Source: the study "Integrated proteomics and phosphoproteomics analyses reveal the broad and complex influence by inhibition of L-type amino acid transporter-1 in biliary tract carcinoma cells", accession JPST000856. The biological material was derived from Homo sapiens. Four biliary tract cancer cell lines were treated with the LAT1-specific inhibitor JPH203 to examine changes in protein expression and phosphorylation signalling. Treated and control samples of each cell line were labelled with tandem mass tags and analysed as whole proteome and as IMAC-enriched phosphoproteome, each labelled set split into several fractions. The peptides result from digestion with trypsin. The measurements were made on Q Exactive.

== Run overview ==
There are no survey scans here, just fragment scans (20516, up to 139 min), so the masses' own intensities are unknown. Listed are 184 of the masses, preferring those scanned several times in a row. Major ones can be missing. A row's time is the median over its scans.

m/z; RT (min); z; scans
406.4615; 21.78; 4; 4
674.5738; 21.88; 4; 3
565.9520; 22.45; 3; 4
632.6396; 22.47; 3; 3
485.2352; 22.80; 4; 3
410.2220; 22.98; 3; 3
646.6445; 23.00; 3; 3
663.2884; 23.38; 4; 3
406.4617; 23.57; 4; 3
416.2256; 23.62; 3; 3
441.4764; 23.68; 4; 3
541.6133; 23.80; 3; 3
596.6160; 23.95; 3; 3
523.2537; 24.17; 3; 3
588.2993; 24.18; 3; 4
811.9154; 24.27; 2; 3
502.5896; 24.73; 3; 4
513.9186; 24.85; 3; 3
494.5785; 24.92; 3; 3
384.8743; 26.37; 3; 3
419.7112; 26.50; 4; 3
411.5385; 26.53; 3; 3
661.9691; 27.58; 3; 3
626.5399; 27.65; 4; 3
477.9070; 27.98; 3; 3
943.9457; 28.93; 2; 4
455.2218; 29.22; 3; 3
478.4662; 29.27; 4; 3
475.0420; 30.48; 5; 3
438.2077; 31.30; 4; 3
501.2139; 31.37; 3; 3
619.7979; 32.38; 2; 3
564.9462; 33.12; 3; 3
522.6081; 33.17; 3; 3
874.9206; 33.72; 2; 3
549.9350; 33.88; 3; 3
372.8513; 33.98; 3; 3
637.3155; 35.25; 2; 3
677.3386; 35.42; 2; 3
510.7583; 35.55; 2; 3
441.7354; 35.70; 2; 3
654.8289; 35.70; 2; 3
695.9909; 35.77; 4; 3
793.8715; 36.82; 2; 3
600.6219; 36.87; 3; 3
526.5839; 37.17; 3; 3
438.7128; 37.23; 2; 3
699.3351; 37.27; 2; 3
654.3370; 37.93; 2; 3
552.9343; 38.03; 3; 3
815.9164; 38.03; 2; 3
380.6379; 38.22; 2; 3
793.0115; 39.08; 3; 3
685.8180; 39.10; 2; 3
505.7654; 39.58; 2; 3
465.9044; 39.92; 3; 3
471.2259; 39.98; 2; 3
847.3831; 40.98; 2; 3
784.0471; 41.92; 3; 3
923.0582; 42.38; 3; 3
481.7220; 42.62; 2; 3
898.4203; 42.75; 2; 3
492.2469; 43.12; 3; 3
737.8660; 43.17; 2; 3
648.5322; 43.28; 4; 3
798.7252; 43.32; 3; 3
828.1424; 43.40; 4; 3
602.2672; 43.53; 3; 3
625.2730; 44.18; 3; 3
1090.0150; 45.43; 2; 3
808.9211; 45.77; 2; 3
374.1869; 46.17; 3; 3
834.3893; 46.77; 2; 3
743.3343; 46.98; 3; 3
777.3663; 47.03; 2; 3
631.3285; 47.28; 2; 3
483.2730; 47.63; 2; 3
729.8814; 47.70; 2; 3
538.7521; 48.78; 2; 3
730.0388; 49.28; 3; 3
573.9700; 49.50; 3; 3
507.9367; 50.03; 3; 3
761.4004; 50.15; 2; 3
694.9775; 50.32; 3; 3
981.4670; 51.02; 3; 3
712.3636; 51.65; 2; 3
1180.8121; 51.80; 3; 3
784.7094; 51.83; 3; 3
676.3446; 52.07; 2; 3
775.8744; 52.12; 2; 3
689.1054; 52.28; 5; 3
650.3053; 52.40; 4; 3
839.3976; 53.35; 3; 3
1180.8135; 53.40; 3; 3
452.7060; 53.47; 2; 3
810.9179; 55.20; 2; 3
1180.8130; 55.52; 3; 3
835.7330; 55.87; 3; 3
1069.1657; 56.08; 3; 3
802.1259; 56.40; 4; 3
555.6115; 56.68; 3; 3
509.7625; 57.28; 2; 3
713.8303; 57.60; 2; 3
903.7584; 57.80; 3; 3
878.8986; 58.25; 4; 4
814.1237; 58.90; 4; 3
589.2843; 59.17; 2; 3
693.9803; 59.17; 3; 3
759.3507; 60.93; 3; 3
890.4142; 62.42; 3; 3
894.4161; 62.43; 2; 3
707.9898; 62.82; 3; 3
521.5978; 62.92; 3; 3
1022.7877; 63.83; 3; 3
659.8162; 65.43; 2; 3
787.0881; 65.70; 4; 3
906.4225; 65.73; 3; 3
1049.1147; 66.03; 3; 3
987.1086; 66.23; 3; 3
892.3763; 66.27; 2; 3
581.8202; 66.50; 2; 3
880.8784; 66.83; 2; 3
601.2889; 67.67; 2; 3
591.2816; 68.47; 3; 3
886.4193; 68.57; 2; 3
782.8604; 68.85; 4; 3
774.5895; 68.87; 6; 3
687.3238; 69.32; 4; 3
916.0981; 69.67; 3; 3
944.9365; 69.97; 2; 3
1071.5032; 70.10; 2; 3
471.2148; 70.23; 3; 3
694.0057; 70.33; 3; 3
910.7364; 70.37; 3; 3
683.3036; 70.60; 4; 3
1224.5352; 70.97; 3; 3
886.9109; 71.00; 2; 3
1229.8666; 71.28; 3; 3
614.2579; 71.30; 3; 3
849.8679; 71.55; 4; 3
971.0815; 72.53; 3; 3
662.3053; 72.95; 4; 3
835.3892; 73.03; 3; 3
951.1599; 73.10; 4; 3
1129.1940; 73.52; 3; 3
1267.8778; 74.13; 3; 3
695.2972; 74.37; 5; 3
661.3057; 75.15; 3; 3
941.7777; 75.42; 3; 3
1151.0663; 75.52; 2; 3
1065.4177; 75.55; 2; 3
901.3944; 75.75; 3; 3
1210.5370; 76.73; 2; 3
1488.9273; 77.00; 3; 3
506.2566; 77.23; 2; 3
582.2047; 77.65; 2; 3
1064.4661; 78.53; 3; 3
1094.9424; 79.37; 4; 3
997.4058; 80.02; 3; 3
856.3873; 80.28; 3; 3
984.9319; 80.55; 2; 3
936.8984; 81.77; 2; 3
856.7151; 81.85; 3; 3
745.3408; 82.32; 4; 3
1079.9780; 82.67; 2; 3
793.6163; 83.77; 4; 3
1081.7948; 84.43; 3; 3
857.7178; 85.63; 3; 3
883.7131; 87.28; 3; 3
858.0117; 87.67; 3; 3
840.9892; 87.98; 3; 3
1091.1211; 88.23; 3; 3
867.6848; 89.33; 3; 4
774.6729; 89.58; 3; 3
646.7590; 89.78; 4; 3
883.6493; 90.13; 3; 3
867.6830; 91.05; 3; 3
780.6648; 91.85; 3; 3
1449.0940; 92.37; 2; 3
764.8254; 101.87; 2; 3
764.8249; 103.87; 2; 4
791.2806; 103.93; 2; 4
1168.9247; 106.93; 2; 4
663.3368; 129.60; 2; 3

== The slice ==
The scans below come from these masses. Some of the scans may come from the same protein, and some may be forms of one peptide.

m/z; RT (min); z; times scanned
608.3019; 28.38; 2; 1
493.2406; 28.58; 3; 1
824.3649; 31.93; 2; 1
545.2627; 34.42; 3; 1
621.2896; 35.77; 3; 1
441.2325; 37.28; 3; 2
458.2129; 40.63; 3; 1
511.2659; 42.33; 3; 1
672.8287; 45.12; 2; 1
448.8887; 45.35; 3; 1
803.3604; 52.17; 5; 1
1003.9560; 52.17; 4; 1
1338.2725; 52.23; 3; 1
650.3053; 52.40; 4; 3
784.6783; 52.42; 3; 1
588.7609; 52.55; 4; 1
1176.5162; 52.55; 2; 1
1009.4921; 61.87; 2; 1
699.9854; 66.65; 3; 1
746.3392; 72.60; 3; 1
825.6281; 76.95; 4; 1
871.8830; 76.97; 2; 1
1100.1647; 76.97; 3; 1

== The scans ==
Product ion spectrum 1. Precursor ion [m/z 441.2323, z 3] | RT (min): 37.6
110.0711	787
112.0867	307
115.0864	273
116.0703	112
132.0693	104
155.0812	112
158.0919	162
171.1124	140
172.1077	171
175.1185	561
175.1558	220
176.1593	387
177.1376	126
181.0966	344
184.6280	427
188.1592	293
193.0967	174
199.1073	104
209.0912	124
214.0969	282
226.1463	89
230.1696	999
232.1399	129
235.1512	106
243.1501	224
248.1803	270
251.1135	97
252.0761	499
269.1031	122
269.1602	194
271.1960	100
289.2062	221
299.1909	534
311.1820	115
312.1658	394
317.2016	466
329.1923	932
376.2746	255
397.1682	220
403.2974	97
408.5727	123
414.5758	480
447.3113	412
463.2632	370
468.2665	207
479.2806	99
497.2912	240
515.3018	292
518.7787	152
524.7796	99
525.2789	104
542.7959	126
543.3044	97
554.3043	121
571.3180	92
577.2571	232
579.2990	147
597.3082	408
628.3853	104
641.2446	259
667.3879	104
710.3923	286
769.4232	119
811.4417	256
Top hit: [+229.1629]-S[+79.9663]PTLERPGR - 99%
From: Nicotinamide/nicotinic acid mononucleotide adenylyltransferase 1 (NMNAT1, Q9HAN9)
Explained peaks: 175.12 = y1, 232.14 = y2, 329.19 = y3, 243.15 = y4^2, 463.26 = y8^2, 397.17 = b1, 158.09 = y1-NH3, 311.18 = y3-H2O, 312.17 = y3-NH3, 468.27 = y4-NH3, 597.31 = y5-NH3, 710.39 = y6-NH3, 811.44 = y7-NH3, 497.29 = b3-H3PO4, 577.26 = b3-H2O, 408.57 = precursor-H3PO4^3, 112.09 = immonium R-NH3, 230.17 = intact tag

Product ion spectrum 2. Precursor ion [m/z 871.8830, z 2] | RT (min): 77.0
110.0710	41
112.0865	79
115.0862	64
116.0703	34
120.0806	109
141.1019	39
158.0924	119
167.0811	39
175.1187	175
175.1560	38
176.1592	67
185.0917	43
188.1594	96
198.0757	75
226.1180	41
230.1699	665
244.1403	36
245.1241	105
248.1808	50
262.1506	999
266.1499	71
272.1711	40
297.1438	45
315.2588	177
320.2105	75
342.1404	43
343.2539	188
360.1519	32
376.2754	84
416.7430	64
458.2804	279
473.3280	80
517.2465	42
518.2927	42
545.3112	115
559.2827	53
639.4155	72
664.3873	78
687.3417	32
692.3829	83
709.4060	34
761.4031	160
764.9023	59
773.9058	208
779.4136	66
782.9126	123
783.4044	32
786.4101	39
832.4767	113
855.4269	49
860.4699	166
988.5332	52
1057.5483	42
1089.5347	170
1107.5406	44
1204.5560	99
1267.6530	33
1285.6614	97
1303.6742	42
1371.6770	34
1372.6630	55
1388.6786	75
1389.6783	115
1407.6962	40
Top hit: [+229.1629]-IDSFS[+79.9663]VQS[+79.9663]LDSR - 99%
From: TATA element modulatory factor (TMF1, P82094)
Explained peaks: 175.12 = y1, 262.15 = y2, 343.25 = b1, 458.28 = b2, 545.31 = b3, 692.38 = b4, 158.09 = y1-NH3, 244.14 = y2-H2O, 245.12 = y2-NH3, 360.15 = y3-NH3, 559.28 = y5-H3PO4, 687.34 = y6-H3PO4, 786.41 = y7-H3PO4, 761.40 = b5-H3PO4, 860.47 = b6-H3PO4, 988.53 = b7-H3PO4, 315.26 = a1, 664.39 = a4, 112.09 = immonium R-NH3, 120.08 = immonium F, 230.17 = intact tag

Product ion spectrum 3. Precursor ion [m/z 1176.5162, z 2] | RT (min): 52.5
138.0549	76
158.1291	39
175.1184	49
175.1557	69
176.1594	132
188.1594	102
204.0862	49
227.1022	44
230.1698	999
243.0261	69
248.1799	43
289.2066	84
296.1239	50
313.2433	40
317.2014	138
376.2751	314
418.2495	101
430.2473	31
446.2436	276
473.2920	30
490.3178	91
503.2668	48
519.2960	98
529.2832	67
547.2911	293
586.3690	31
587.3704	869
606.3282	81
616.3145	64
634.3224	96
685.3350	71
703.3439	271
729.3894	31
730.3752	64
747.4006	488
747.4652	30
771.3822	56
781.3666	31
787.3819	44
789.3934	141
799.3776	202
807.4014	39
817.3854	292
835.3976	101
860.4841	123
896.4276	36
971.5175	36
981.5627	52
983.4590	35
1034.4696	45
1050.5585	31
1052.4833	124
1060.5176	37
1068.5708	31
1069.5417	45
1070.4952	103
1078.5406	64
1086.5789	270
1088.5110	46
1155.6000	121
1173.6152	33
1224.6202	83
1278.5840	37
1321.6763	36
Top hit: [+229.1629]-SETSSNPS[+79.9663]S[+79.9663]PEIC[+57.0215]PNK[+229.1629] - 80%; alternatively [+229.1629]-SETSS[+79.9663]NPSS[+79.9663]PEIC[+57.0215]PNK[+229.1629] - 15%
From: Rap1 GTPase-activating protein 2 (RAP1GAP2, Q684P5)
Explained peaks for the leading candidate: 376.28 = y1, 490.32 = y2, 587.37 = y3, 747.40 = y4, 860.48 = y5, 1086.58 = y7, 317.20 = b1, 446.24 = b2, 547.29 = b3, 634.32 = b4, 835.40 = b6, 473.29 = y2-NH3, 729.39 = y4-H2O, 730.38 = y4-NH3, 971.52 = y6-H2O, 1068.57 = y7-H2O, 1155.60 = y8-H3PO4, 529.28 = b3-H2O, 616.31 = b4-H2O, 703.34 = b5-H2O, 817.39 = b6-H2O, 289.21 = a1, 418.25 = a2, 519.30 = a3, 606.33 = a4, 807.40 = a6, 227.10 = internal-PE, 230.17 = intact tag

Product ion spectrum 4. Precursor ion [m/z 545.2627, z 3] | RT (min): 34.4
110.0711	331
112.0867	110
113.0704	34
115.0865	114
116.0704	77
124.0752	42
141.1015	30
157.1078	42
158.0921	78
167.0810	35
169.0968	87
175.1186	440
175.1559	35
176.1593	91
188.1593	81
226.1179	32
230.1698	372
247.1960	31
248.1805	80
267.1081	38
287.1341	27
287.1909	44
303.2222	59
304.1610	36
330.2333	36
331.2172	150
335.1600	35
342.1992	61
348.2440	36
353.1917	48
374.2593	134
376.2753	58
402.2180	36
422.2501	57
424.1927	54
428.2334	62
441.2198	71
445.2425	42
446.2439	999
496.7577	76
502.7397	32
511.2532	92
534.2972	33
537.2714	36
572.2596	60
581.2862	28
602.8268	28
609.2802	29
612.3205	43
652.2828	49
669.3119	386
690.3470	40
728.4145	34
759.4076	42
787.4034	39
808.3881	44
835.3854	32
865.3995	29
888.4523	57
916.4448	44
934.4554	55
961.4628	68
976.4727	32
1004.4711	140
Top hit: [+229.1629]-TDPS[+79.9663]VRPMHER - 99%
From: OCIA domain-containing protein 1 (OCIAD1, Q9NX40)
Explained peaks: 175.12 = y1, 304.16 = y2, 441.22 = y3, 572.26 = y4, 669.31 = y5, 335.16 = y5^2, 652.28 = y10^2, 331.22 = b1, 446.24 = b2, 157.11 = y1-H2O, 158.09 = y1-NH3, 287.13 = y2-NH3, 424.19 = y3-NH3, 808.39 = y6-NH3, 428.23 = b2-H2O, 612.32 = b4-H3PO4, 303.22 = a1, 267.11 = internal-HE, 110.07 = immonium H, 112.09 = immonium R-NH3, 230.17 = intact tag

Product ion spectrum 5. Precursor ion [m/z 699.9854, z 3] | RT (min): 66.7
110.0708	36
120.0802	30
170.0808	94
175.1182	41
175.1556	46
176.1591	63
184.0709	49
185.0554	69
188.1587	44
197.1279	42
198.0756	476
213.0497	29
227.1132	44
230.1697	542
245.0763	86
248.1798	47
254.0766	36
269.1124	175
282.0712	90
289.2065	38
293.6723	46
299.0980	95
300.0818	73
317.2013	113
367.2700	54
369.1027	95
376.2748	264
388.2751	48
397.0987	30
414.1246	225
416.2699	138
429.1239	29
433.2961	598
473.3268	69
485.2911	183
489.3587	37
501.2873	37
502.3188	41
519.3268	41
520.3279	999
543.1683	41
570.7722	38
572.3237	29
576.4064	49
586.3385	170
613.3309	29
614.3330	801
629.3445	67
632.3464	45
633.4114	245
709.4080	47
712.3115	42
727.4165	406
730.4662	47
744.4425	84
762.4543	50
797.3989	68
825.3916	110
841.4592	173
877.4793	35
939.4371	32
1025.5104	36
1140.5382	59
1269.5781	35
Top hit: [+229.1629]-SVS[+79.9663]EINS[+79.9663]DDELSGK[+229.1629] - 99%
From: TATA element modulatory factor (TMF1, P82094)
Explained peaks: 376.27 = y1, 433.30 = y2, 520.33 = y3, 633.41 = y4, 762.45 = y5, 877.48 = y6, 317.20 = b1, 416.27 = b2, 712.31 = b4, 825.39 = b5, 939.44 = b6, 502.32 = y3-H2O, 744.44 = y5-H2O, 485.29 = b3-H3PO4, 614.33 = b4-H3PO4, 727.42 = b5-H3PO4, 841.46 = b6-H3PO4, 289.21 = a1, 388.28 = a2, 797.40 = a5, 245.08 = internal-DE, 230.17 = intact tag

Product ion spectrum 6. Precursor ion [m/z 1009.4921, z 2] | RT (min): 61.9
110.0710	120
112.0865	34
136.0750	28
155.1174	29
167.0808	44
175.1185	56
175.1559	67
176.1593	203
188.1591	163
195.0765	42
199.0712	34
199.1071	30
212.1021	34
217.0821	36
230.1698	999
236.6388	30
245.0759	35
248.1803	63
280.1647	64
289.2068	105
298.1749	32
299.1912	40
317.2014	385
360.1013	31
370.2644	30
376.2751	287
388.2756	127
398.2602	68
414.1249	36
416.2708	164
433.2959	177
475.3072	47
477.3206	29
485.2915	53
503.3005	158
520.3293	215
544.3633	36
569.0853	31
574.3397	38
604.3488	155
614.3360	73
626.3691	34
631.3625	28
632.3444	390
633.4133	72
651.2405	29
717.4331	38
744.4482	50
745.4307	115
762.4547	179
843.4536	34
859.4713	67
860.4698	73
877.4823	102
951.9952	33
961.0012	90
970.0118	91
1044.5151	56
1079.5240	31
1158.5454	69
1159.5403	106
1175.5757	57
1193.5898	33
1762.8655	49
Relative to scan 5, the neutral mass is about 79.96 Da lighter. Recurring here: scan 5's b1, b2, y1, y2, y3, y4, y5 and y6. Shifted by that mass: scan 5's b4 to 632.34, b5 to 745.43, b6 to 859.47.
Top hit: [+229.1629]-SVSEINS[+79.9663]DDELSGK[+229.1629] - 99%
From: TATA element modulatory factor (TMF1, P82094)
Explained peaks: 376.28 = y1, 433.30 = y2, 520.33 = y3, 633.41 = y4, 762.45 = y5, 877.48 = y6, 317.20 = b1, 416.27 = b2, 503.30 = b3, 632.34 = b4, 745.43 = b5, 859.47 = b6, 744.45 = y5-H2O, 1175.58 = y9-H3PO4, 398.26 = b2-H2O, 485.29 = b3-H2O, 614.34 = b4-H2O, 1158.55 = b9-H3PO4, 289.21 = a1, 388.28 = a2, 475.31 = a3, 604.35 = a4, 717.43 = a5, 199.07 = internal-SE-H2O, 217.08 = internal-SE, 245.08 = internal-DE, 360.10 = internal-DDE, 230.17 = intact tag, 860.47 = b6 iso1

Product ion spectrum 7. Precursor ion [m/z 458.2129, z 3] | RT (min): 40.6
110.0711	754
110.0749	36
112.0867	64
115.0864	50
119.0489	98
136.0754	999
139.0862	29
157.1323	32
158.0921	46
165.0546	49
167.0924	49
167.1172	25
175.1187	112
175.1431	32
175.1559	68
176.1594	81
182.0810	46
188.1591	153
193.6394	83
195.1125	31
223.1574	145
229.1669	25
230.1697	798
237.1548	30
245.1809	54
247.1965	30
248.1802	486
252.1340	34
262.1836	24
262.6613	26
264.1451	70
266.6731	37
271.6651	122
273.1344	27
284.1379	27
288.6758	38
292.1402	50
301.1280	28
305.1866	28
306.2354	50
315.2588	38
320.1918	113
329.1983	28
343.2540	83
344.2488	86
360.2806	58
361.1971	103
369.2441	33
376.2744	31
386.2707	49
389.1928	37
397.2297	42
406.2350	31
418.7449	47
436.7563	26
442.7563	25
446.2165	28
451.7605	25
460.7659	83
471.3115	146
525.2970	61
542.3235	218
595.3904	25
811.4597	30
Top hit: [+229.1629]-RSS[+79.9663]PPGHYY - 80%; alternatively [+229.1629]-RSSPPGHY[+79.9663]Y - 10%
From: OCIA domain-containing protein 1 (OCIAD1, Q9NX40)
Explained peaks for the leading candidate: 182.08 = y1, 386.27 = b1, 193.64 = b1^2, 237.15 = b2^2, 446.22 = b6^2, 542.32 = b3-H3PO4, 271.67 = b3-H3PO4^2, 320.19 = b4-H3PO4^2, 397.23 = b6-H3PO4^2, 252.13 = internal-PPG, 292.14 = internal-PGH, 389.19 = internal-PPGH, 110.07 = immonium H, 112.09 = immonium R-NH3, 136.08 = immonium Y, 230.17 = intact tag

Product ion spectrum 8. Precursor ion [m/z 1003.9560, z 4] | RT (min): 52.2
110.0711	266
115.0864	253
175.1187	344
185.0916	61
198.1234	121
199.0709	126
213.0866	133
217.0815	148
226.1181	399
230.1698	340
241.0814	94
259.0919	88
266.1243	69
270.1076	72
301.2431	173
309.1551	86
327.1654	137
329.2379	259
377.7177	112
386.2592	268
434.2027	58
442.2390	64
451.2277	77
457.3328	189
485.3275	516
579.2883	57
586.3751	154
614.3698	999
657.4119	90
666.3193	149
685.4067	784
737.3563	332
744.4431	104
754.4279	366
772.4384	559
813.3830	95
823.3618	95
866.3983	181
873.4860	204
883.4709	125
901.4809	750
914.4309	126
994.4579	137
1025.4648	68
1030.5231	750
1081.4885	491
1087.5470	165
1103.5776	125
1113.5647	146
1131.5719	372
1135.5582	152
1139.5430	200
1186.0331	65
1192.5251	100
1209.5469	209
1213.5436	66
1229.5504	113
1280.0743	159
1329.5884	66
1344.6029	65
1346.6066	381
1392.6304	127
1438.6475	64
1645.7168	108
Top hit: [+229.1629]-VGVEASEETPQTSSSSARPGT[+79.9663]PSDHQSQEASQFER - 40%; alternatively [+229.1629]-VGVEASEETPQTSS[+79.9663]SSARPGTPSDHQSQEASQFER - 20%; alternatively [+229.1629]-VGVEASEETPQTSSS[+79.9663]SARPGTPSDHQSQEASQFER - 20%; alternatively [+229.1629]-VGVEASEETPQTSSSS[+79.9663]ARPGTPSDHQSQEASQFER - 15%
From: GRB10-interacting GYF protein 2 (GIGYF2, Q6Y7W6)
Explained peaks for the leading candidate: 175.12 = y1, 451.23 = y3, 226.12 = y3^2, 579.29 = y4, 666.32 = y5, 737.36 = y6, 866.40 = y7, 994.46 = y8, 1081.49 = y9, 1209.55 = y10, 1346.61 = y11, 1645.72 = y14, 823.36 = y14^2, 329.24 = b1, 386.26 = b2, 485.33 = b3, 614.37 = b4, 685.41 = b5, 772.44 = b6, 901.48 = b7, 1030.52 = b8, 1131.57 = b9, 434.20 = y3-NH3, 1192.53 = y10-NH3, 1329.59 = y11-NH3, 1186.03 = y22-H3PO4^2, 1229.55 = y23-H3PO4^2, 1280.07 = y24-H3PO4^2, 1392.63 = y26-H3PO4^2, 754.43 = b6-H2O, 883.47 = b7-H2O, 1113.56 = b9-H2O, 1135.56 = b21-H3PO4^2, 301.24 = a1, 457.33 = a3, 586.38 = a4, 657.41 = a5, 744.44 = a6, 873.49 = a7, 1103.58 = a9, 185.09 = internal-PS, 199.07 = internal-SE-H2O, 217.08 = internal-SE, 241.08 = internal-EE-H2O, 259.09 = internal-EE, 266.12 = internal-HQ, 309.16 = internal-TPQ-H2O, 327.17 = internal-TPQ, 110.07 = immonium H, 230.17 = intact tag

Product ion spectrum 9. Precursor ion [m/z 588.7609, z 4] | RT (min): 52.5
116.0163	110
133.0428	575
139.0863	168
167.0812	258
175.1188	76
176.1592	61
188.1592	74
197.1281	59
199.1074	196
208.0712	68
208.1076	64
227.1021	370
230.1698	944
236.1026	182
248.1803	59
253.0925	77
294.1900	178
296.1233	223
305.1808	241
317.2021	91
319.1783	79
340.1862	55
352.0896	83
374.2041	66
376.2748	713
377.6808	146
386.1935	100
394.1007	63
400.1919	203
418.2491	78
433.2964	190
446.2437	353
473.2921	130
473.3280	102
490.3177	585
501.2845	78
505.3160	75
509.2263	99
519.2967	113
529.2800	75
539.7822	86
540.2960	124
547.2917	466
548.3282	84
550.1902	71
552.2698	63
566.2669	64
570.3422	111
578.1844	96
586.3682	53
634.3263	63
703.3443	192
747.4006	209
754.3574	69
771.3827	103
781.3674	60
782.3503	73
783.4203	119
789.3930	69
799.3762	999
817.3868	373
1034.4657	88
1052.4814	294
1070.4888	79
Top hit: [+229.1629]-SETSS[+79.9663]NPSS[+79.9663]PEIC[+57.0215]PNK[+229.1629] - 65%; alternatively [+229.1629]-SETSS[+79.9663]NPS[+79.9663]SPEIC[+57.0215]PNK[+229.1629] - 20%; alternatively [+229.1629]-SETSSNPS[+79.9663]S[+79.9663]PEIC[+57.0215]PNK[+229.1629] - 5%; alternatively [+229.1629]-SETS[+79.9663]SNPSS[+79.9663]PEIC[+57.0215]PNK[+229.1629] - 5%
From: Rap1 GTPase-activating protein 2 (RAP1GAP2, Q684P5)
Explained peaks for the leading candidate: 376.27 = y1, 490.32 = y2, 294.19 = y3^2, 747.40 = y4, 374.20 = y4^2, 317.20 = b1, 446.24 = b2, 547.29 = b3, 634.33 = b4, 473.29 = y2-NH3, 570.34 = y3-NH3, 529.28 = b3-H2O, 703.34 = b5-H3PO4, 817.39 = b6-H3PO4, 418.25 = a2, 519.30 = a3, 340.19 = internal-PEI, 352.09 = internal-PSS[+79.9663], 394.10 = internal-S[+79.9663]PE, 578.18 = internal-PSS[+79.9663]PE, 133.04 = immonium C(cam), 230.17 = intact tag

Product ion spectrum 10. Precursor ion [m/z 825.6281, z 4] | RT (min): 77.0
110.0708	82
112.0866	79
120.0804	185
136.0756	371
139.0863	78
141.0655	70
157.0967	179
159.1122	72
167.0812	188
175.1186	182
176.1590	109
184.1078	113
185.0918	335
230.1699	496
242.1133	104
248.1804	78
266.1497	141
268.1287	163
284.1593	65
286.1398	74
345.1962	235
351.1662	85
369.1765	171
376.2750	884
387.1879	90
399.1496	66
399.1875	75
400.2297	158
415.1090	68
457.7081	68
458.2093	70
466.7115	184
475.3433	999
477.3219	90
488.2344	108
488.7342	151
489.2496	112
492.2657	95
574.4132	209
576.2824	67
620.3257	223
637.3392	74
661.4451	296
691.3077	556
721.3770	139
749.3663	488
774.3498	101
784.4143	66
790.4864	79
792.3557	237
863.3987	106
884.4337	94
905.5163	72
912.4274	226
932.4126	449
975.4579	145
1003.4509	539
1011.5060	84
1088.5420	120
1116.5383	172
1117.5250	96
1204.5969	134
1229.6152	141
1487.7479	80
Top hit: [+229.1629]-DSGSDTAS[+79.9663]AIIPSTTPSVDS[+79.9663]DDESVVK[+229.1629] isolated at M+1 - 40%; alternatively [+229.1629]-DSGSDTAS[+79.9663]AIIPSTT[+79.9663]PSVDSDDESVVK[+229.1629] isolated at M+1 - 25%; alternatively [+229.1629]-DSGSDTAS[+79.9663]AIIPSTTPS[+79.9663]VDSDDESVVK[+229.1629] isolated at M+1 - 15%; alternatively [+229.1629]-DSGSDTAS[+79.9663]AIIPS[+79.9663]TTPSVDSDDESVVK[+229.1629] isolated at M+1 - 10%
From: Rab11 family-interacting protein 1 (RAB11FIP1, Q6WKZ4)
Explained peaks for the leading candidate: 376.28 = y1, 475.34 = y2, 574.41 = y3, 661.45 = y4, 790.49 = y5, 905.52 = y6, 345.20 = b1, 489.25 = b3, 576.28 = b4, 691.31 = b5, 792.36 = b6, 863.40 = b7, 1204.60 = y9-H3PO4, 1487.75 = y12-H3PO4, 774.35 = b6-H2O, 932.41 = b8-H3PO4, 1003.45 = b9-H3PO4, 1116.54 = b10-H3PO4, 1229.62 = b11-H3PO4, 157.10 = internal-PS-CO, 167.08 = internal-PS-H2O, 185.09 = internal-PS, 266.15 = internal-PSV-H2O, 268.13 = internal-PST-H2O, 284.16 = internal-PSV, 286.14 = internal-PST, 387.19 = internal-PSTT, 399.19 = internal-PSVD, 230.17 = intact tag

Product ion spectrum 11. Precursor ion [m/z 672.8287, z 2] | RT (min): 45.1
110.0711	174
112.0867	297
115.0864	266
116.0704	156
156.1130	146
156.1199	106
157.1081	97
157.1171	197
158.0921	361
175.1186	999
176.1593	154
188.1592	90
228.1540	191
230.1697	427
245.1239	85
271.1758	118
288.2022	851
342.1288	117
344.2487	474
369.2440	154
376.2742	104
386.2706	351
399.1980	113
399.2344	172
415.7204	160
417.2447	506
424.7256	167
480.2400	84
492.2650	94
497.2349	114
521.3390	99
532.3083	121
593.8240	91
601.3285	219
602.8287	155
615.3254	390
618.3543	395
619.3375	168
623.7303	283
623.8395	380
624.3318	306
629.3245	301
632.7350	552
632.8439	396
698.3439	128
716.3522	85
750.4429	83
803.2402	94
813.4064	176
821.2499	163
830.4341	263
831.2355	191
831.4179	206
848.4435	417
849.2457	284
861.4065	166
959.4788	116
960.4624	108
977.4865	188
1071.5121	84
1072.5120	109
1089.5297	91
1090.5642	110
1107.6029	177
Top hit: [+229.1629]-RYS[+79.9663]PDELR - 99%
From: PHD finger protein 10 (PHF10, Q8WUB8)
Explained peaks: 175.12 = y1, 288.20 = y2, 417.24 = y3, 629.32 = y5, 386.27 = b1, 157.11 = y1-H2O, 158.09 = y1-NH3, 271.18 = y2-NH3, 399.23 = y3-H2O, 698.34 = y6-H3PO4, 861.41 = y7-H3PO4, 532.31 = b2-NH3, 618.35 = b3-H3PO4, 830.43 = b5-H3PO4, 415.72 = b5-H3PO4^2, 959.48 = b6-H3PO4, 480.24 = b6-H3PO4^2, 521.34 = a2, 623.84 = precursor-H3PO4^2, 342.13 = internal-PDE, 112.09 = immonium R-NH3, 230.17 = intact tag

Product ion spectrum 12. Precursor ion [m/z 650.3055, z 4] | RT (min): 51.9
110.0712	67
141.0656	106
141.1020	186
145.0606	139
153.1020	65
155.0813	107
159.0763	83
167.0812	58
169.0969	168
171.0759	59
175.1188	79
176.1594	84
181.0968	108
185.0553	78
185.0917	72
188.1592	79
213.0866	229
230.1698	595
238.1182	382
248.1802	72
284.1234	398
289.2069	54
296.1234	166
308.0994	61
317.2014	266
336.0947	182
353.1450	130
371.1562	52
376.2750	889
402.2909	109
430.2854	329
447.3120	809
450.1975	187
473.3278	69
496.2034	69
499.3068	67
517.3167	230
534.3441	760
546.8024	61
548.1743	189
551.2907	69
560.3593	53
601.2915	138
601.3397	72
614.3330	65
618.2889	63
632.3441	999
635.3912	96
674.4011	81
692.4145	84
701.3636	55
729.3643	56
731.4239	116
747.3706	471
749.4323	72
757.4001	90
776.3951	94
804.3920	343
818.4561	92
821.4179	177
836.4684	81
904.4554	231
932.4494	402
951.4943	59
Top hit: unknown

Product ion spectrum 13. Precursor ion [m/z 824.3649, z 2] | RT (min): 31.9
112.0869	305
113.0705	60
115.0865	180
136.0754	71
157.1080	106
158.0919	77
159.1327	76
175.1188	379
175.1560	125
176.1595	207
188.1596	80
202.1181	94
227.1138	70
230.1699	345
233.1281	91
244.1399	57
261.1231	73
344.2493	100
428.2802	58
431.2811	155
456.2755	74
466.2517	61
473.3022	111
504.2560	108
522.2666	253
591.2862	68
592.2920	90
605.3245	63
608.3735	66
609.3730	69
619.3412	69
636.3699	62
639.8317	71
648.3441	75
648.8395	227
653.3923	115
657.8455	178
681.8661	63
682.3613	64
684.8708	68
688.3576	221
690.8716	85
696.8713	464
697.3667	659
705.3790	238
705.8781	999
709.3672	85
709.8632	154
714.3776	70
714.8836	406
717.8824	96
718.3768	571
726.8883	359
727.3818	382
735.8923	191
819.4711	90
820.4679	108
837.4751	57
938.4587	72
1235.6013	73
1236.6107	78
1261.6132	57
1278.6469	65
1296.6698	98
Top hit: [+229.1629]-SRYS[+79.9663]RS[+79.9663]PYSR - 80%; alternatively [+229.1629]-SRYS[+79.9663]RSPYS[+79.9663]R - 10%
From: Serine/arginine-rich splicing factor 8 (SRSF8, Q9BRL6)
Explained peaks for the leading candidate: 175.12 = y1, 522.27 = y4, 473.30 = b2, 636.37 = b3, 157.11 = y1-H2O, 158.09 = y1-NH3, 244.14 = y2-H2O, 504.26 = y4-H2O, 591.29 = y5-H3PO4, 456.28 = b2-NH3, 619.34 = b3-NH3, 705.38 = b4-H3PO4, 608.37 = a3, 112.09 = immonium R-NH3, 136.08 = immonium Y, 230.17 = intact tag

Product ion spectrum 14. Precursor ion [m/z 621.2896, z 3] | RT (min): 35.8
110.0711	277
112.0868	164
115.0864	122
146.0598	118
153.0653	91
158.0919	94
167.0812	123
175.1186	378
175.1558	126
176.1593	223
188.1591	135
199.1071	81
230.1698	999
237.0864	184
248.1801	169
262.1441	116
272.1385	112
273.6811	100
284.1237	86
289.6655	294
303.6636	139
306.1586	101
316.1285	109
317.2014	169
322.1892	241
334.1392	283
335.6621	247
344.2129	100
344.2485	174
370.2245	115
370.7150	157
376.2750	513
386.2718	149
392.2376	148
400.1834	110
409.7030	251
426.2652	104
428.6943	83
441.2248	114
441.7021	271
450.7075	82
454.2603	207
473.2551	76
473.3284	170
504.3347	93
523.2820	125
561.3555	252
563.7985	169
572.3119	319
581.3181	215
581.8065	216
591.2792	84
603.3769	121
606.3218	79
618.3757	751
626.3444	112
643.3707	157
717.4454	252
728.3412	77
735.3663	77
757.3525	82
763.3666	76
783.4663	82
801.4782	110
Top hit: [+229.1629]-SHS[+79.9663]M[+15.9949]ETM[+15.9949]VGGQK[+229.1629] - 99%
From: Rap1 GTPase-activating protein 2 (RAP1GAP2, Q684P5)
Explained peaks: 376.28 = y1, 504.33 = y2, 561.36 = y3, 618.38 = y4, 717.45 = y5, 317.20 = b1, 454.26 = b2, 523.28 = b3-H3PO4, 262.14 = b3-H3PO4^2, 335.66 = b4-H3PO4^2, 400.18 = b5-H3PO4^2, 450.71 = b6-H3PO4^2, 426.27 = a2, 110.07 = immonium H, 230.17 = intact tag

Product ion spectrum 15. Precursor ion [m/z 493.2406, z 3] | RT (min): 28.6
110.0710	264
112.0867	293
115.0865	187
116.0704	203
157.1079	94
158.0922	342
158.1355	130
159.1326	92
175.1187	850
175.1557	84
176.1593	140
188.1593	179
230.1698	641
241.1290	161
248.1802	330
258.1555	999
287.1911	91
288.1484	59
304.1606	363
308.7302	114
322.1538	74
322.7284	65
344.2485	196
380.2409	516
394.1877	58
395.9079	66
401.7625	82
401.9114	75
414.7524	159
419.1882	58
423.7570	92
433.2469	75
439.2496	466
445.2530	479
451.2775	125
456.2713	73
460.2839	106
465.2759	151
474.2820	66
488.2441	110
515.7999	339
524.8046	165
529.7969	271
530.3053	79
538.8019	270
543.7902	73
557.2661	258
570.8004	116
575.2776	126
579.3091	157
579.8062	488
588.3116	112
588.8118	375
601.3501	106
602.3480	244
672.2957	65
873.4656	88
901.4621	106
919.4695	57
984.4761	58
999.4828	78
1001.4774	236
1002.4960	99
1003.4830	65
Top hit: [+229.1629]-GK[+229.1629]DS[+79.9663]TEM[+15.9949]R - 50%; alternatively [+229.1629]-GK[+229.1629]DST[+79.9663]EM[+15.9949]R - 50%
From: Importin subunit alpha-1 (KPNA2, P52292)
Explained peaks for the leading candidate: 175.12 = y1, 322.15 = y2, 287.19 = b1, 322.73 = b2^2, 380.24 = b3^2, 157.11 = y1-H2O, 158.09 = y1-NH3, 258.16 = y2-CH4SO, 488.24 = y4-CH4SO, 414.75 = b4-H3PO4^2, 465.28 = b5-H3PO4^2, 529.80 = b6-H3PO4^2, 112.09 = immonium R-NH3, 230.17 = intact tag

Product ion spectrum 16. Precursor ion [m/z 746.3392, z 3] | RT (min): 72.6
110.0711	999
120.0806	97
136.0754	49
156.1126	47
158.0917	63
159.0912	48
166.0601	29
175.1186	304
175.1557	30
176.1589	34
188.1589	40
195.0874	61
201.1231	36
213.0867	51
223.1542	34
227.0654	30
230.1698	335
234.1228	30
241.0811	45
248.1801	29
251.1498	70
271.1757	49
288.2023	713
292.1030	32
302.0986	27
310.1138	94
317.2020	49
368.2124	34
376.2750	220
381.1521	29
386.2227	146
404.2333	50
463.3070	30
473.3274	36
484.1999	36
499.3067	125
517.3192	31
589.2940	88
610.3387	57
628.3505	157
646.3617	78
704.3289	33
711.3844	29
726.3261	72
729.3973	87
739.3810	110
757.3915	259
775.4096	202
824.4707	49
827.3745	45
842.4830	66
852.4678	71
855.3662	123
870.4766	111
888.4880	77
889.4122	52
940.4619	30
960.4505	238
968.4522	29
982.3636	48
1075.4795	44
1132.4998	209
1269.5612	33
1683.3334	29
Top hit: [+229.1629]-SS[+79.9663]LEELHGDANWGEDLR - 98%
From: SUN domain-containing protein 2 (SUN2, Q9UH99)
Explained peaks: 175.12 = y1, 288.20 = y2, 589.29 = y5, 889.41 = y7, 960.45 = y8, 1075.48 = y9, 1132.50 = y10, 1269.56 = y11, 317.20 = b1, 484.20 = b2, 726.33 = b4, 855.37 = b5, 968.45 = b6, 158.09 = y1-NH3, 271.18 = y2-NH3, 386.22 = b2-H3PO4, 499.31 = b3-H3PO4, 628.35 = b4-H3PO4, 757.39 = b5-H3PO4, 870.48 = b6-H3PO4, 827.37 = a5, 940.46 = a6, 195.09 = internal-HG, 223.15 = internal-LH-CO, 251.15 = internal-LH, 302.10 = internal-GED, 310.11 = internal-HGD, 381.15 = internal-HGDA, 110.07 = immonium H, 159.09 = immonium W, 230.17 = intact tag

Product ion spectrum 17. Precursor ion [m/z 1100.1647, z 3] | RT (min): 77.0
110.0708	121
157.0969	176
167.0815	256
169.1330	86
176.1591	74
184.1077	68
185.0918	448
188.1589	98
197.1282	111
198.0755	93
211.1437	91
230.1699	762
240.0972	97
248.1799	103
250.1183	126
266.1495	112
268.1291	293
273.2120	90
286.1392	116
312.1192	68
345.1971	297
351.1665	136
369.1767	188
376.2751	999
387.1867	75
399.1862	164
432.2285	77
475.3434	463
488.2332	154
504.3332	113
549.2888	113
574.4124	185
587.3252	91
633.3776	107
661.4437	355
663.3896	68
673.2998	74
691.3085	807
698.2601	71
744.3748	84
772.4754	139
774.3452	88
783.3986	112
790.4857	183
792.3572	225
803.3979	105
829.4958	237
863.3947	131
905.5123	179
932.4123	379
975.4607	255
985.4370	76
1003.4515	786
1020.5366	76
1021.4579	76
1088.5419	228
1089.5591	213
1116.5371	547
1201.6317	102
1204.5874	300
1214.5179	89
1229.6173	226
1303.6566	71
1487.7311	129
Top hit: [+229.1629]-DSGSDTAS[+79.9663]AIIPSTTPSVDS[+79.9663]DDESVVK[+229.1629] - 99%
From: Rab11 family-interacting protein 1 (RAB11FIP1, Q6WKZ4)
Explained peaks: 376.28 = y1, 475.34 = y2, 574.41 = y3, 661.44 = y4, 790.49 = y5, 905.51 = y6, 1020.54 = y7, 985.44 = y26^3, 345.20 = b1, 432.23 = b2, 691.31 = b5, 792.36 = b6, 863.39 = b7, 1214.52 = b10, 772.48 = y5-H2O, 1089.56 = y8-H3PO4, 1204.59 = y9-H3PO4, 1303.66 = y10-H3PO4, 1487.73 = y12-H3PO4, 744.37 = y12-H3PO4^2, 673.30 = b5-H2O, 774.35 = b6-H2O, 932.41 = b8-H3PO4, 1003.45 = b9-H3PO4, 1116.54 = b10-H3PO4, 1229.62 = b11-H3PO4, 157.10 = internal-PS-CO, 167.08 = internal-PS-H2O, 185.09 = internal-PS, 211.14 = internal-IP, 268.13 = internal-PST-H2O, 286.14 = internal-PST, 387.19 = internal-PSTT, 399.19 = internal-PSVD, 230.17 = intact tag

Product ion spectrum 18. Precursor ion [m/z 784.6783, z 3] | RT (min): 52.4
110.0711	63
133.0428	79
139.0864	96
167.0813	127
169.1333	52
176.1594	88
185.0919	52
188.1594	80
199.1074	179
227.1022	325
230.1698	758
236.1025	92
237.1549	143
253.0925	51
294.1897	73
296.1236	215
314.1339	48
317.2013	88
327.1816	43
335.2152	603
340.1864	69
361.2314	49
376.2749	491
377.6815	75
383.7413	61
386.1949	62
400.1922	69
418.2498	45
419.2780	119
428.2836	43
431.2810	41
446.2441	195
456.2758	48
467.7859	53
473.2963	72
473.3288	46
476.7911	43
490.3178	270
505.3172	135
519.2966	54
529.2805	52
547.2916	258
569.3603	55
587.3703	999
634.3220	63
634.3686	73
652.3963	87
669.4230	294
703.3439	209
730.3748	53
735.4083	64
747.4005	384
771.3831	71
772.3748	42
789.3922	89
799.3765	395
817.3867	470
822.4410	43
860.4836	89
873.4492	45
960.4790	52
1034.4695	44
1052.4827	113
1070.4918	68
Top hit: [+229.1629]-SETSS[+79.9663]NPSS[+79.9663]PEIC[+57.0215]PNK[+229.1629] - 75%; alternatively [+229.1629]-SETSS[+79.9663]NPS[+79.9663]SPEIC[+57.0215]PNK[+229.1629] - 15%
From: Rap1 GTPase-activating protein 2 (RAP1GAP2, Q684P5)
Explained peaks for the leading candidate: 376.27 = y1, 490.32 = y2, 587.37 = y3, 294.19 = y3^2, 747.40 = y4, 860.48 = y5, 317.20 = b1, 446.24 = b2, 547.29 = b3, 634.32 = b4, 473.30 = y2-NH3, 569.36 = y3-H2O, 730.37 = y4-NH3, 529.28 = b3-H2O, 703.34 = b5-H3PO4, 817.39 = b6-H3PO4, 418.25 = a2, 519.30 = a3, 167.08 = internal-PS-H2O, 185.09 = internal-PS, 199.11 = internal-PE-CO, 227.10 = internal-PE, 340.19 = internal-PEI, 133.04 = immonium C(cam), 230.17 = intact tag

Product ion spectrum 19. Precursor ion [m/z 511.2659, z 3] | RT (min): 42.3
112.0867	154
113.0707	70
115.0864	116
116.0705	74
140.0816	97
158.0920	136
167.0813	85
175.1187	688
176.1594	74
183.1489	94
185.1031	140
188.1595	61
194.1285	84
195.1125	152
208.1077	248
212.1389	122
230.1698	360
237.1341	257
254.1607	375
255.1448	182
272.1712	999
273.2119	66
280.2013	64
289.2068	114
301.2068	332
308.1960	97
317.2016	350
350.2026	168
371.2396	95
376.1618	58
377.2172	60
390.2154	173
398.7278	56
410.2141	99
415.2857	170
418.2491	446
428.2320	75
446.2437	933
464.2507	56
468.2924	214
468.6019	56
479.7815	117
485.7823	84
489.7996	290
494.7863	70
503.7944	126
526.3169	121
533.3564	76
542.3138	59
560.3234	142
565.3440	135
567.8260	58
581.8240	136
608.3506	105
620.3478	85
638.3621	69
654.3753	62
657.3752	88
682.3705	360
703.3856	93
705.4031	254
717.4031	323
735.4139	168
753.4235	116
Top hit: [+229.1629]-SEPRPPISS[+79.9663]PR - 95%
From: Rab11 family-interacting protein 1 (RAB11FIP1, Q6WKZ4)
Explained peaks: 175.12 = y1, 272.17 = y2, 317.20 = b1, 446.24 = b2, 350.20 = b4^2, 398.73 = b5^2, 503.79 = b7^2, 158.09 = y1-NH3, 254.16 = y2-H2O, 255.14 = y2-NH3, 638.36 = y6-H3PO4, 735.41 = y7-H3PO4, 428.23 = b2-H2O, 682.37 = b4-NH3, 390.22 = b5-NH3^2, 494.79 = b7-H2O^2, 581.82 = b9-H3PO4^2, 289.21 = a1, 418.25 = a2, 195.11 = internal-PP, 308.20 = internal-PPI, 112.09 = immonium R-NH3, 230.17 = intact tag

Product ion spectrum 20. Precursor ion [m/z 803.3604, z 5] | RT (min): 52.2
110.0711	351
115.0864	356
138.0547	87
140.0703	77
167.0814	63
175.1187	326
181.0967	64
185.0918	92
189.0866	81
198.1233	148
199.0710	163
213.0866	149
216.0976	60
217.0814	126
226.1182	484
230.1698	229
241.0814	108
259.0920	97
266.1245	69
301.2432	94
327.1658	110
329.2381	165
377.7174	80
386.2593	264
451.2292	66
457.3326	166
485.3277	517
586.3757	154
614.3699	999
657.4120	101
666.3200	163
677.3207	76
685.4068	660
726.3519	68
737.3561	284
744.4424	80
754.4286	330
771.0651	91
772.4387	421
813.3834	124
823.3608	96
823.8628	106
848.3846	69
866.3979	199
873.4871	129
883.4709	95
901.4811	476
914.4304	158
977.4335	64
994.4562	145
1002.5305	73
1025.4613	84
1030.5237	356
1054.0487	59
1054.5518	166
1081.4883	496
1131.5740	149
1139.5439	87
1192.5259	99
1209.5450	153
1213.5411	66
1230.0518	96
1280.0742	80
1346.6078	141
Top hit: [+229.1629]-VGVEASEETPQTSSSSARPGT[+79.9663]PSDHQSQEASQFER - 20%; alternatively [+229.1629]-VGVEASEETPQTS[+79.9663]SSSARPGTPSDHQSQEASQFER - 15%; alternatively [+229.1629]-VGVEASEETPQTSS[+79.9663]SSARPGTPSDHQSQEASQFER - 15%; alternatively [+229.1629]-VGVEASEETPQTSSS[+79.9663]SARPGTPSDHQSQEASQFER - 15%
From: GRB10-interacting GYF protein 2 (GIGYF2, Q6Y7W6), if the peptide is right
Explained peaks for the leading candidate: 175.12 = y1, 451.23 = y3, 226.12 = y3^2, 666.32 = y5, 737.36 = y6, 866.40 = y7, 994.46 = y8, 1081.49 = y9, 1209.55 = y10, 1346.61 = y11, 823.36 = y14^2, 329.24 = b1, 386.26 = b2, 485.33 = b3, 614.37 = b4, 685.41 = b5, 772.44 = b6, 901.48 = b7, 1030.52 = b8, 1131.57 = b9, 848.38 = y7-H2O, 977.43 = y8-NH3, 1192.53 = y10-NH3, 1280.07 = y24-H3PO4^2, 754.43 = b6-H2O, 883.47 = b7-H2O, 301.24 = a1, 457.33 = a3, 586.38 = a4, 657.41 = a5, 744.44 = a6, 873.49 = a7, 1002.53 = a8, 167.08 = internal-PS-H2O, 185.09 = internal-PS, 189.09 = internal-TS, 199.07 = internal-SE-H2O, 216.10 = internal-QS, 217.08 = internal-SE, 241.08 = internal-EE-H2O, 259.09 = internal-EE, 266.12 = internal-HQ, 327.17 = internal-TPQ, 110.07 = immonium H, 230.17 = intact tag, 823.86 = y14^2 iso1

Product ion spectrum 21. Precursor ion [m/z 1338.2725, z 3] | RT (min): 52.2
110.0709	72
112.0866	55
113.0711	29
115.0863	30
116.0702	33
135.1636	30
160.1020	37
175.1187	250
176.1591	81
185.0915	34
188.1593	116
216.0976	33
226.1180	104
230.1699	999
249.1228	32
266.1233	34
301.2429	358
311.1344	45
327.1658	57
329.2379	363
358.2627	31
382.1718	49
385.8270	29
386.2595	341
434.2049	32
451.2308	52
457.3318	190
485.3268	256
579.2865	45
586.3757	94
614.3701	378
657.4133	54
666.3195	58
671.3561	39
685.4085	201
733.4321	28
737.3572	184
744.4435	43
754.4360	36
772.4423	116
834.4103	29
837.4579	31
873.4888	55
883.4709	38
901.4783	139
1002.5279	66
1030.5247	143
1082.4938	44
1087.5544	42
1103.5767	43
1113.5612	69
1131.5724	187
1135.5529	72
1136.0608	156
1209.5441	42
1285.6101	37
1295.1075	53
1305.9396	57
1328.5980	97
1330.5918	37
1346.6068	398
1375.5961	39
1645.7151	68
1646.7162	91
Top hit: [+229.1629]-VGVEASEETPQTSSSSARPGT[+79.9663]PSDHQSQEASQFER - 40%; alternatively [+229.1629]-VGVEASEETPQTS[+79.9663]SSSARPGTPSDHQSQEASQFER - 10%; alternatively [+229.1629]-VGVEASEETPQTSS[+79.9663]SSARPGTPSDHQSQEASQFER - 10%; alternatively [+229.1629]-VGVEASEETPQTSSSS[+79.9663]ARPGTPSDHQSQEASQFER - 10%
From: GRB10-interacting GYF protein 2 (GIGYF2, Q6Y7W6), if the peptide is right
Explained peaks for the leading candidate: 175.12 = y1, 451.23 = y3, 226.12 = y3^2, 579.29 = y4, 666.32 = y5, 737.36 = y6, 1209.54 = y10, 1346.61 = y11, 1645.72 = y14, 329.24 = b1, 386.26 = b2, 485.33 = b3, 614.37 = b4, 685.41 = b5, 772.44 = b6, 901.48 = b7, 1030.52 = b8, 1131.57 = b9, 434.20 = y3-NH3, 1328.60 = y11-H2O, 883.47 = b7-H2O, 1113.56 = b9-H2O, 1135.55 = b21-H3PO4^2, 301.24 = a1, 358.26 = a2, 457.33 = a3, 586.38 = a4, 657.41 = a5, 744.44 = a6, 873.49 = a7, 1002.53 = a8, 1103.58 = a9, 185.09 = internal-PS, 216.10 = internal-QS, 266.12 = internal-HQ, 327.17 = internal-TPQ, 110.07 = immonium H, 112.09 = immonium R-NH3, 230.17 = intact tag, 1136.06 = b21-H3PO4^2 iso1, 1646.72 = y14 iso1

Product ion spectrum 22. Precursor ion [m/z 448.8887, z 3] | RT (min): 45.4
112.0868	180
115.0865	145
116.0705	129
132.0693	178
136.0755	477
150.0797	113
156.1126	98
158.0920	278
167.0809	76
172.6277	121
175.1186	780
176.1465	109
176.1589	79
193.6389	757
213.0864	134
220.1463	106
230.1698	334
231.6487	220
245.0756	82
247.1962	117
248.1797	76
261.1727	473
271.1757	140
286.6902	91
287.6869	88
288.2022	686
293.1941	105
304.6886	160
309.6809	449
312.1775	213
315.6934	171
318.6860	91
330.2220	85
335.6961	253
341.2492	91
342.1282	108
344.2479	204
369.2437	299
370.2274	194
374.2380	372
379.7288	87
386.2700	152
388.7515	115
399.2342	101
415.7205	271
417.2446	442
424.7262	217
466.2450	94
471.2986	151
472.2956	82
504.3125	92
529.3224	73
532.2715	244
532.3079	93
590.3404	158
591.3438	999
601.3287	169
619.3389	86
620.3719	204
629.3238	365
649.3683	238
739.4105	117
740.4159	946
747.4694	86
Same neutral mass as scan 11, at another charge and at about the same time. The peaks in common include scan 11's b1, y1, y2, y3 and y5.
Top hit: [+229.1629]-RYS[+79.9663]PDELR - 99%
From: PHD finger protein 10 (PHF10, Q8WUB8)
Explained peaks: 175.12 = y1, 288.20 = y2, 417.24 = y3, 532.27 = y4, 629.32 = y5, 386.27 = b1, 193.64 = b1^2, 158.09 = y1-NH3, 271.18 = y2-NH3, 399.23 = y3-H2O, 532.31 = b2-NH3, 309.68 = b3-H3PO4^2, 415.72 = b5-H3PO4^2, 342.13 = internal-PDE, 112.09 = immonium R-NH3, 136.08 = immonium Y, 230.17 = intact tag

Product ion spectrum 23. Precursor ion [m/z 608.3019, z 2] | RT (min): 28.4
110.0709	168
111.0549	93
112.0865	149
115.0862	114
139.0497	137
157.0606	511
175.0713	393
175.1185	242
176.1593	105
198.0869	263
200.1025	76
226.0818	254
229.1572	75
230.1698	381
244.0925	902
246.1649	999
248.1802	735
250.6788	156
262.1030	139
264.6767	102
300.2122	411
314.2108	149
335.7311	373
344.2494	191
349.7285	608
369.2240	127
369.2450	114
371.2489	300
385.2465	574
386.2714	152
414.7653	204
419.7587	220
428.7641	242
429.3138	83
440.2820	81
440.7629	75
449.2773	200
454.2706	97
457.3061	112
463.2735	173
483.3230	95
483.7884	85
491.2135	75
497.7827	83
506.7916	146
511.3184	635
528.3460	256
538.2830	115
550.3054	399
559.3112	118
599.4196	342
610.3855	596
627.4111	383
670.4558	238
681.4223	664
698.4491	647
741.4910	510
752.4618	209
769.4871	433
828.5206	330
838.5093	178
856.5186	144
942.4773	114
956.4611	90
Top hit: [+229.1629]-RAAVAASSS[+79.9663]S - 95%; alternatively [+229.1629]-RAAVAASS[+79.9663]SS - 5%
From: Large ribosomal subunit protein eL37 (RPL37, P61927)
Explained peaks for the leading candidate: 386.27 = b1, 457.31 = b2, 528.35 = b3, 627.41 = b4, 698.45 = b5, 349.73 = b5^2, 769.49 = b6, 385.25 = b6^2, 856.52 = b7, 428.76 = b7^2, 175.07 = y2-H3PO4, 262.10 = y3-H3PO4, 491.21 = y6-H3PO4, 440.28 = b2-NH3, 511.32 = b3-NH3, 610.39 = b4-NH3, 681.42 = b5-NH3, 752.46 = b6-NH3, 838.51 = b7-H2O, 419.76 = b7-H2O^2, 463.27 = b8-H2O^2, 506.79 = b9-H3PO4^2, 429.31 = a2, 599.42 = a4, 670.46 = a5, 741.49 = a6, 828.52 = a7, 559.31 = precursor-H3PO4^2, 112.09 = immonium R-NH3, 230.17 = intact tag

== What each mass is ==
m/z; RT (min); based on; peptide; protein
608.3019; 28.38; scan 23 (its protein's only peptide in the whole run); [+229.1629]-RAAVAASSS[+79.9663]S (site uncertain); RPL37 (rests on one peptide)
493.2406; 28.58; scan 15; [+229.1629]-GK[+229.1629]DS[+79.9663]TEM[+15.9949]R (site uncertain); KPNA2
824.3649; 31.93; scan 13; [+229.1629]-SRYS[+79.9663]RS[+79.9663]PYSR (site uncertain); SRSF8
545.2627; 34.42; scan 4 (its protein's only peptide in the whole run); [+229.1629]-TDPS[+79.9663]VRPMHER; OCIAD1 (rests on one peptide)
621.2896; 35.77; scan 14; [+229.1629]-SHS[+79.9663]M[+15.9949]ETM[+15.9949]VGGQK[+229.1629]; RAP1GAP2
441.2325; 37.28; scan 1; [+229.1629]-S[+79.9663]PTLERPGR; NMNAT1
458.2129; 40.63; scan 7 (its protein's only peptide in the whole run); [+229.1629]-RSS[+79.9663]PPGHYY (site uncertain); OCIAD1 (rests on one peptide)
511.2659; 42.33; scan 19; [+229.1629]-SEPRPPISS[+79.9663]PR; RAB11FIP1
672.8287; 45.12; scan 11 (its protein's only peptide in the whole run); [+229.1629]-RYS[+79.9663]PDELR; PHF10 (rests on one peptide)
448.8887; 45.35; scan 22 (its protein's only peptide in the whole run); [+229.1629]-RYS[+79.9663]PDELR; PHF10 (rests on one peptide)
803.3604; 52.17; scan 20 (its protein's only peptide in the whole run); [+229.1629]-VGVEASEETPQTSSSSARPGT[+79.9663]PSDHQSQEASQFER (only a guess); GIGYF2, if the peptide is right (rests on one peptide)
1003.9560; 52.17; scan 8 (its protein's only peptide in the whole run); [+229.1629]-VGVEASEETPQTSSSSARPGT[+79.9663]PSDHQSQEASQFER (site uncertain); GIGYF2 (rests on one peptide)
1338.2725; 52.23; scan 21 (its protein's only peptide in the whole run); [+229.1629]-VGVEASEETPQTSSSSARPGT[+79.9663]PSDHQSQEASQFER (only a guess); GIGYF2, if the peptide is right (rests on one peptide)
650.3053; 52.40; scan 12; no label; -
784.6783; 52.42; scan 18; [+229.1629]-SETSS[+79.9663]NPSS[+79.9663]PEIC[+57.0215]PNK[+229.1629] (site uncertain); RAP1GAP2
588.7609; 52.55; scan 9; [+229.1629]-SETSS[+79.9663]NPSS[+79.9663]PEIC[+57.0215]PNK[+229.1629] (site uncertain); RAP1GAP2
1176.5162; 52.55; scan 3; [+229.1629]-SETSSNPS[+79.9663]S[+79.9663]PEIC[+57.0215]PNK[+229.1629] (site uncertain); RAP1GAP2
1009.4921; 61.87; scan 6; [+229.1629]-SVSEINS[+79.9663]DDELSGK[+229.1629]; TMF1
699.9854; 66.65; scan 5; [+229.1629]-SVS[+79.9663]EINS[+79.9663]DDELSGK[+229.1629]; TMF1
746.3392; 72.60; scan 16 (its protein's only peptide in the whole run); [+229.1629]-SS[+79.9663]LEELHGDANWGEDLR; SUN2 (rests on one peptide)
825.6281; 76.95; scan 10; [+229.1629]-DSGSDTAS[+79.9663]AIIPSTTPSVDS[+79.9663]DDESVVK[+229.1629] isolated at M+1 (site uncertain); RAB11FIP1
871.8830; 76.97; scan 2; [+229.1629]-IDSFS[+79.9663]VQS[+79.9663]LDSR; TMF1
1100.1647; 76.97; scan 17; [+229.1629]-DSGSDTAS[+79.9663]AIIPSTTPSVDS[+79.9663]DDESVVK[+229.1629]; RAB11FIP1

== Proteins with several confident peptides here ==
- Scans 2, 5 and 6: 2 peptides of TATA element modulatory factor (TMF1, P82094). These scans cover residues 326-351 of its 1093 residues.
- Scans 3, 9, 14 and 18: 2 peptides of Rap1 GTPase-activating protein 2 (RAP1GAP2, Q684P5). These scans cover residues 505-516 and 605-620 of its 730 residues.
- Scans 4 and 7: 2 peptides of OCIA domain-containing protein 1 (OCIAD1, Q9NX40). These scans cover residues 121-129 and 218-228 of its 245 residues.
- Scans 10, 17 and 19: 2 peptides of Rab11 family-interacting protein 1 (RAB11FIP1, Q6WKZ4). These scans cover residues 183-209 and 521-531 of its 1283 residues.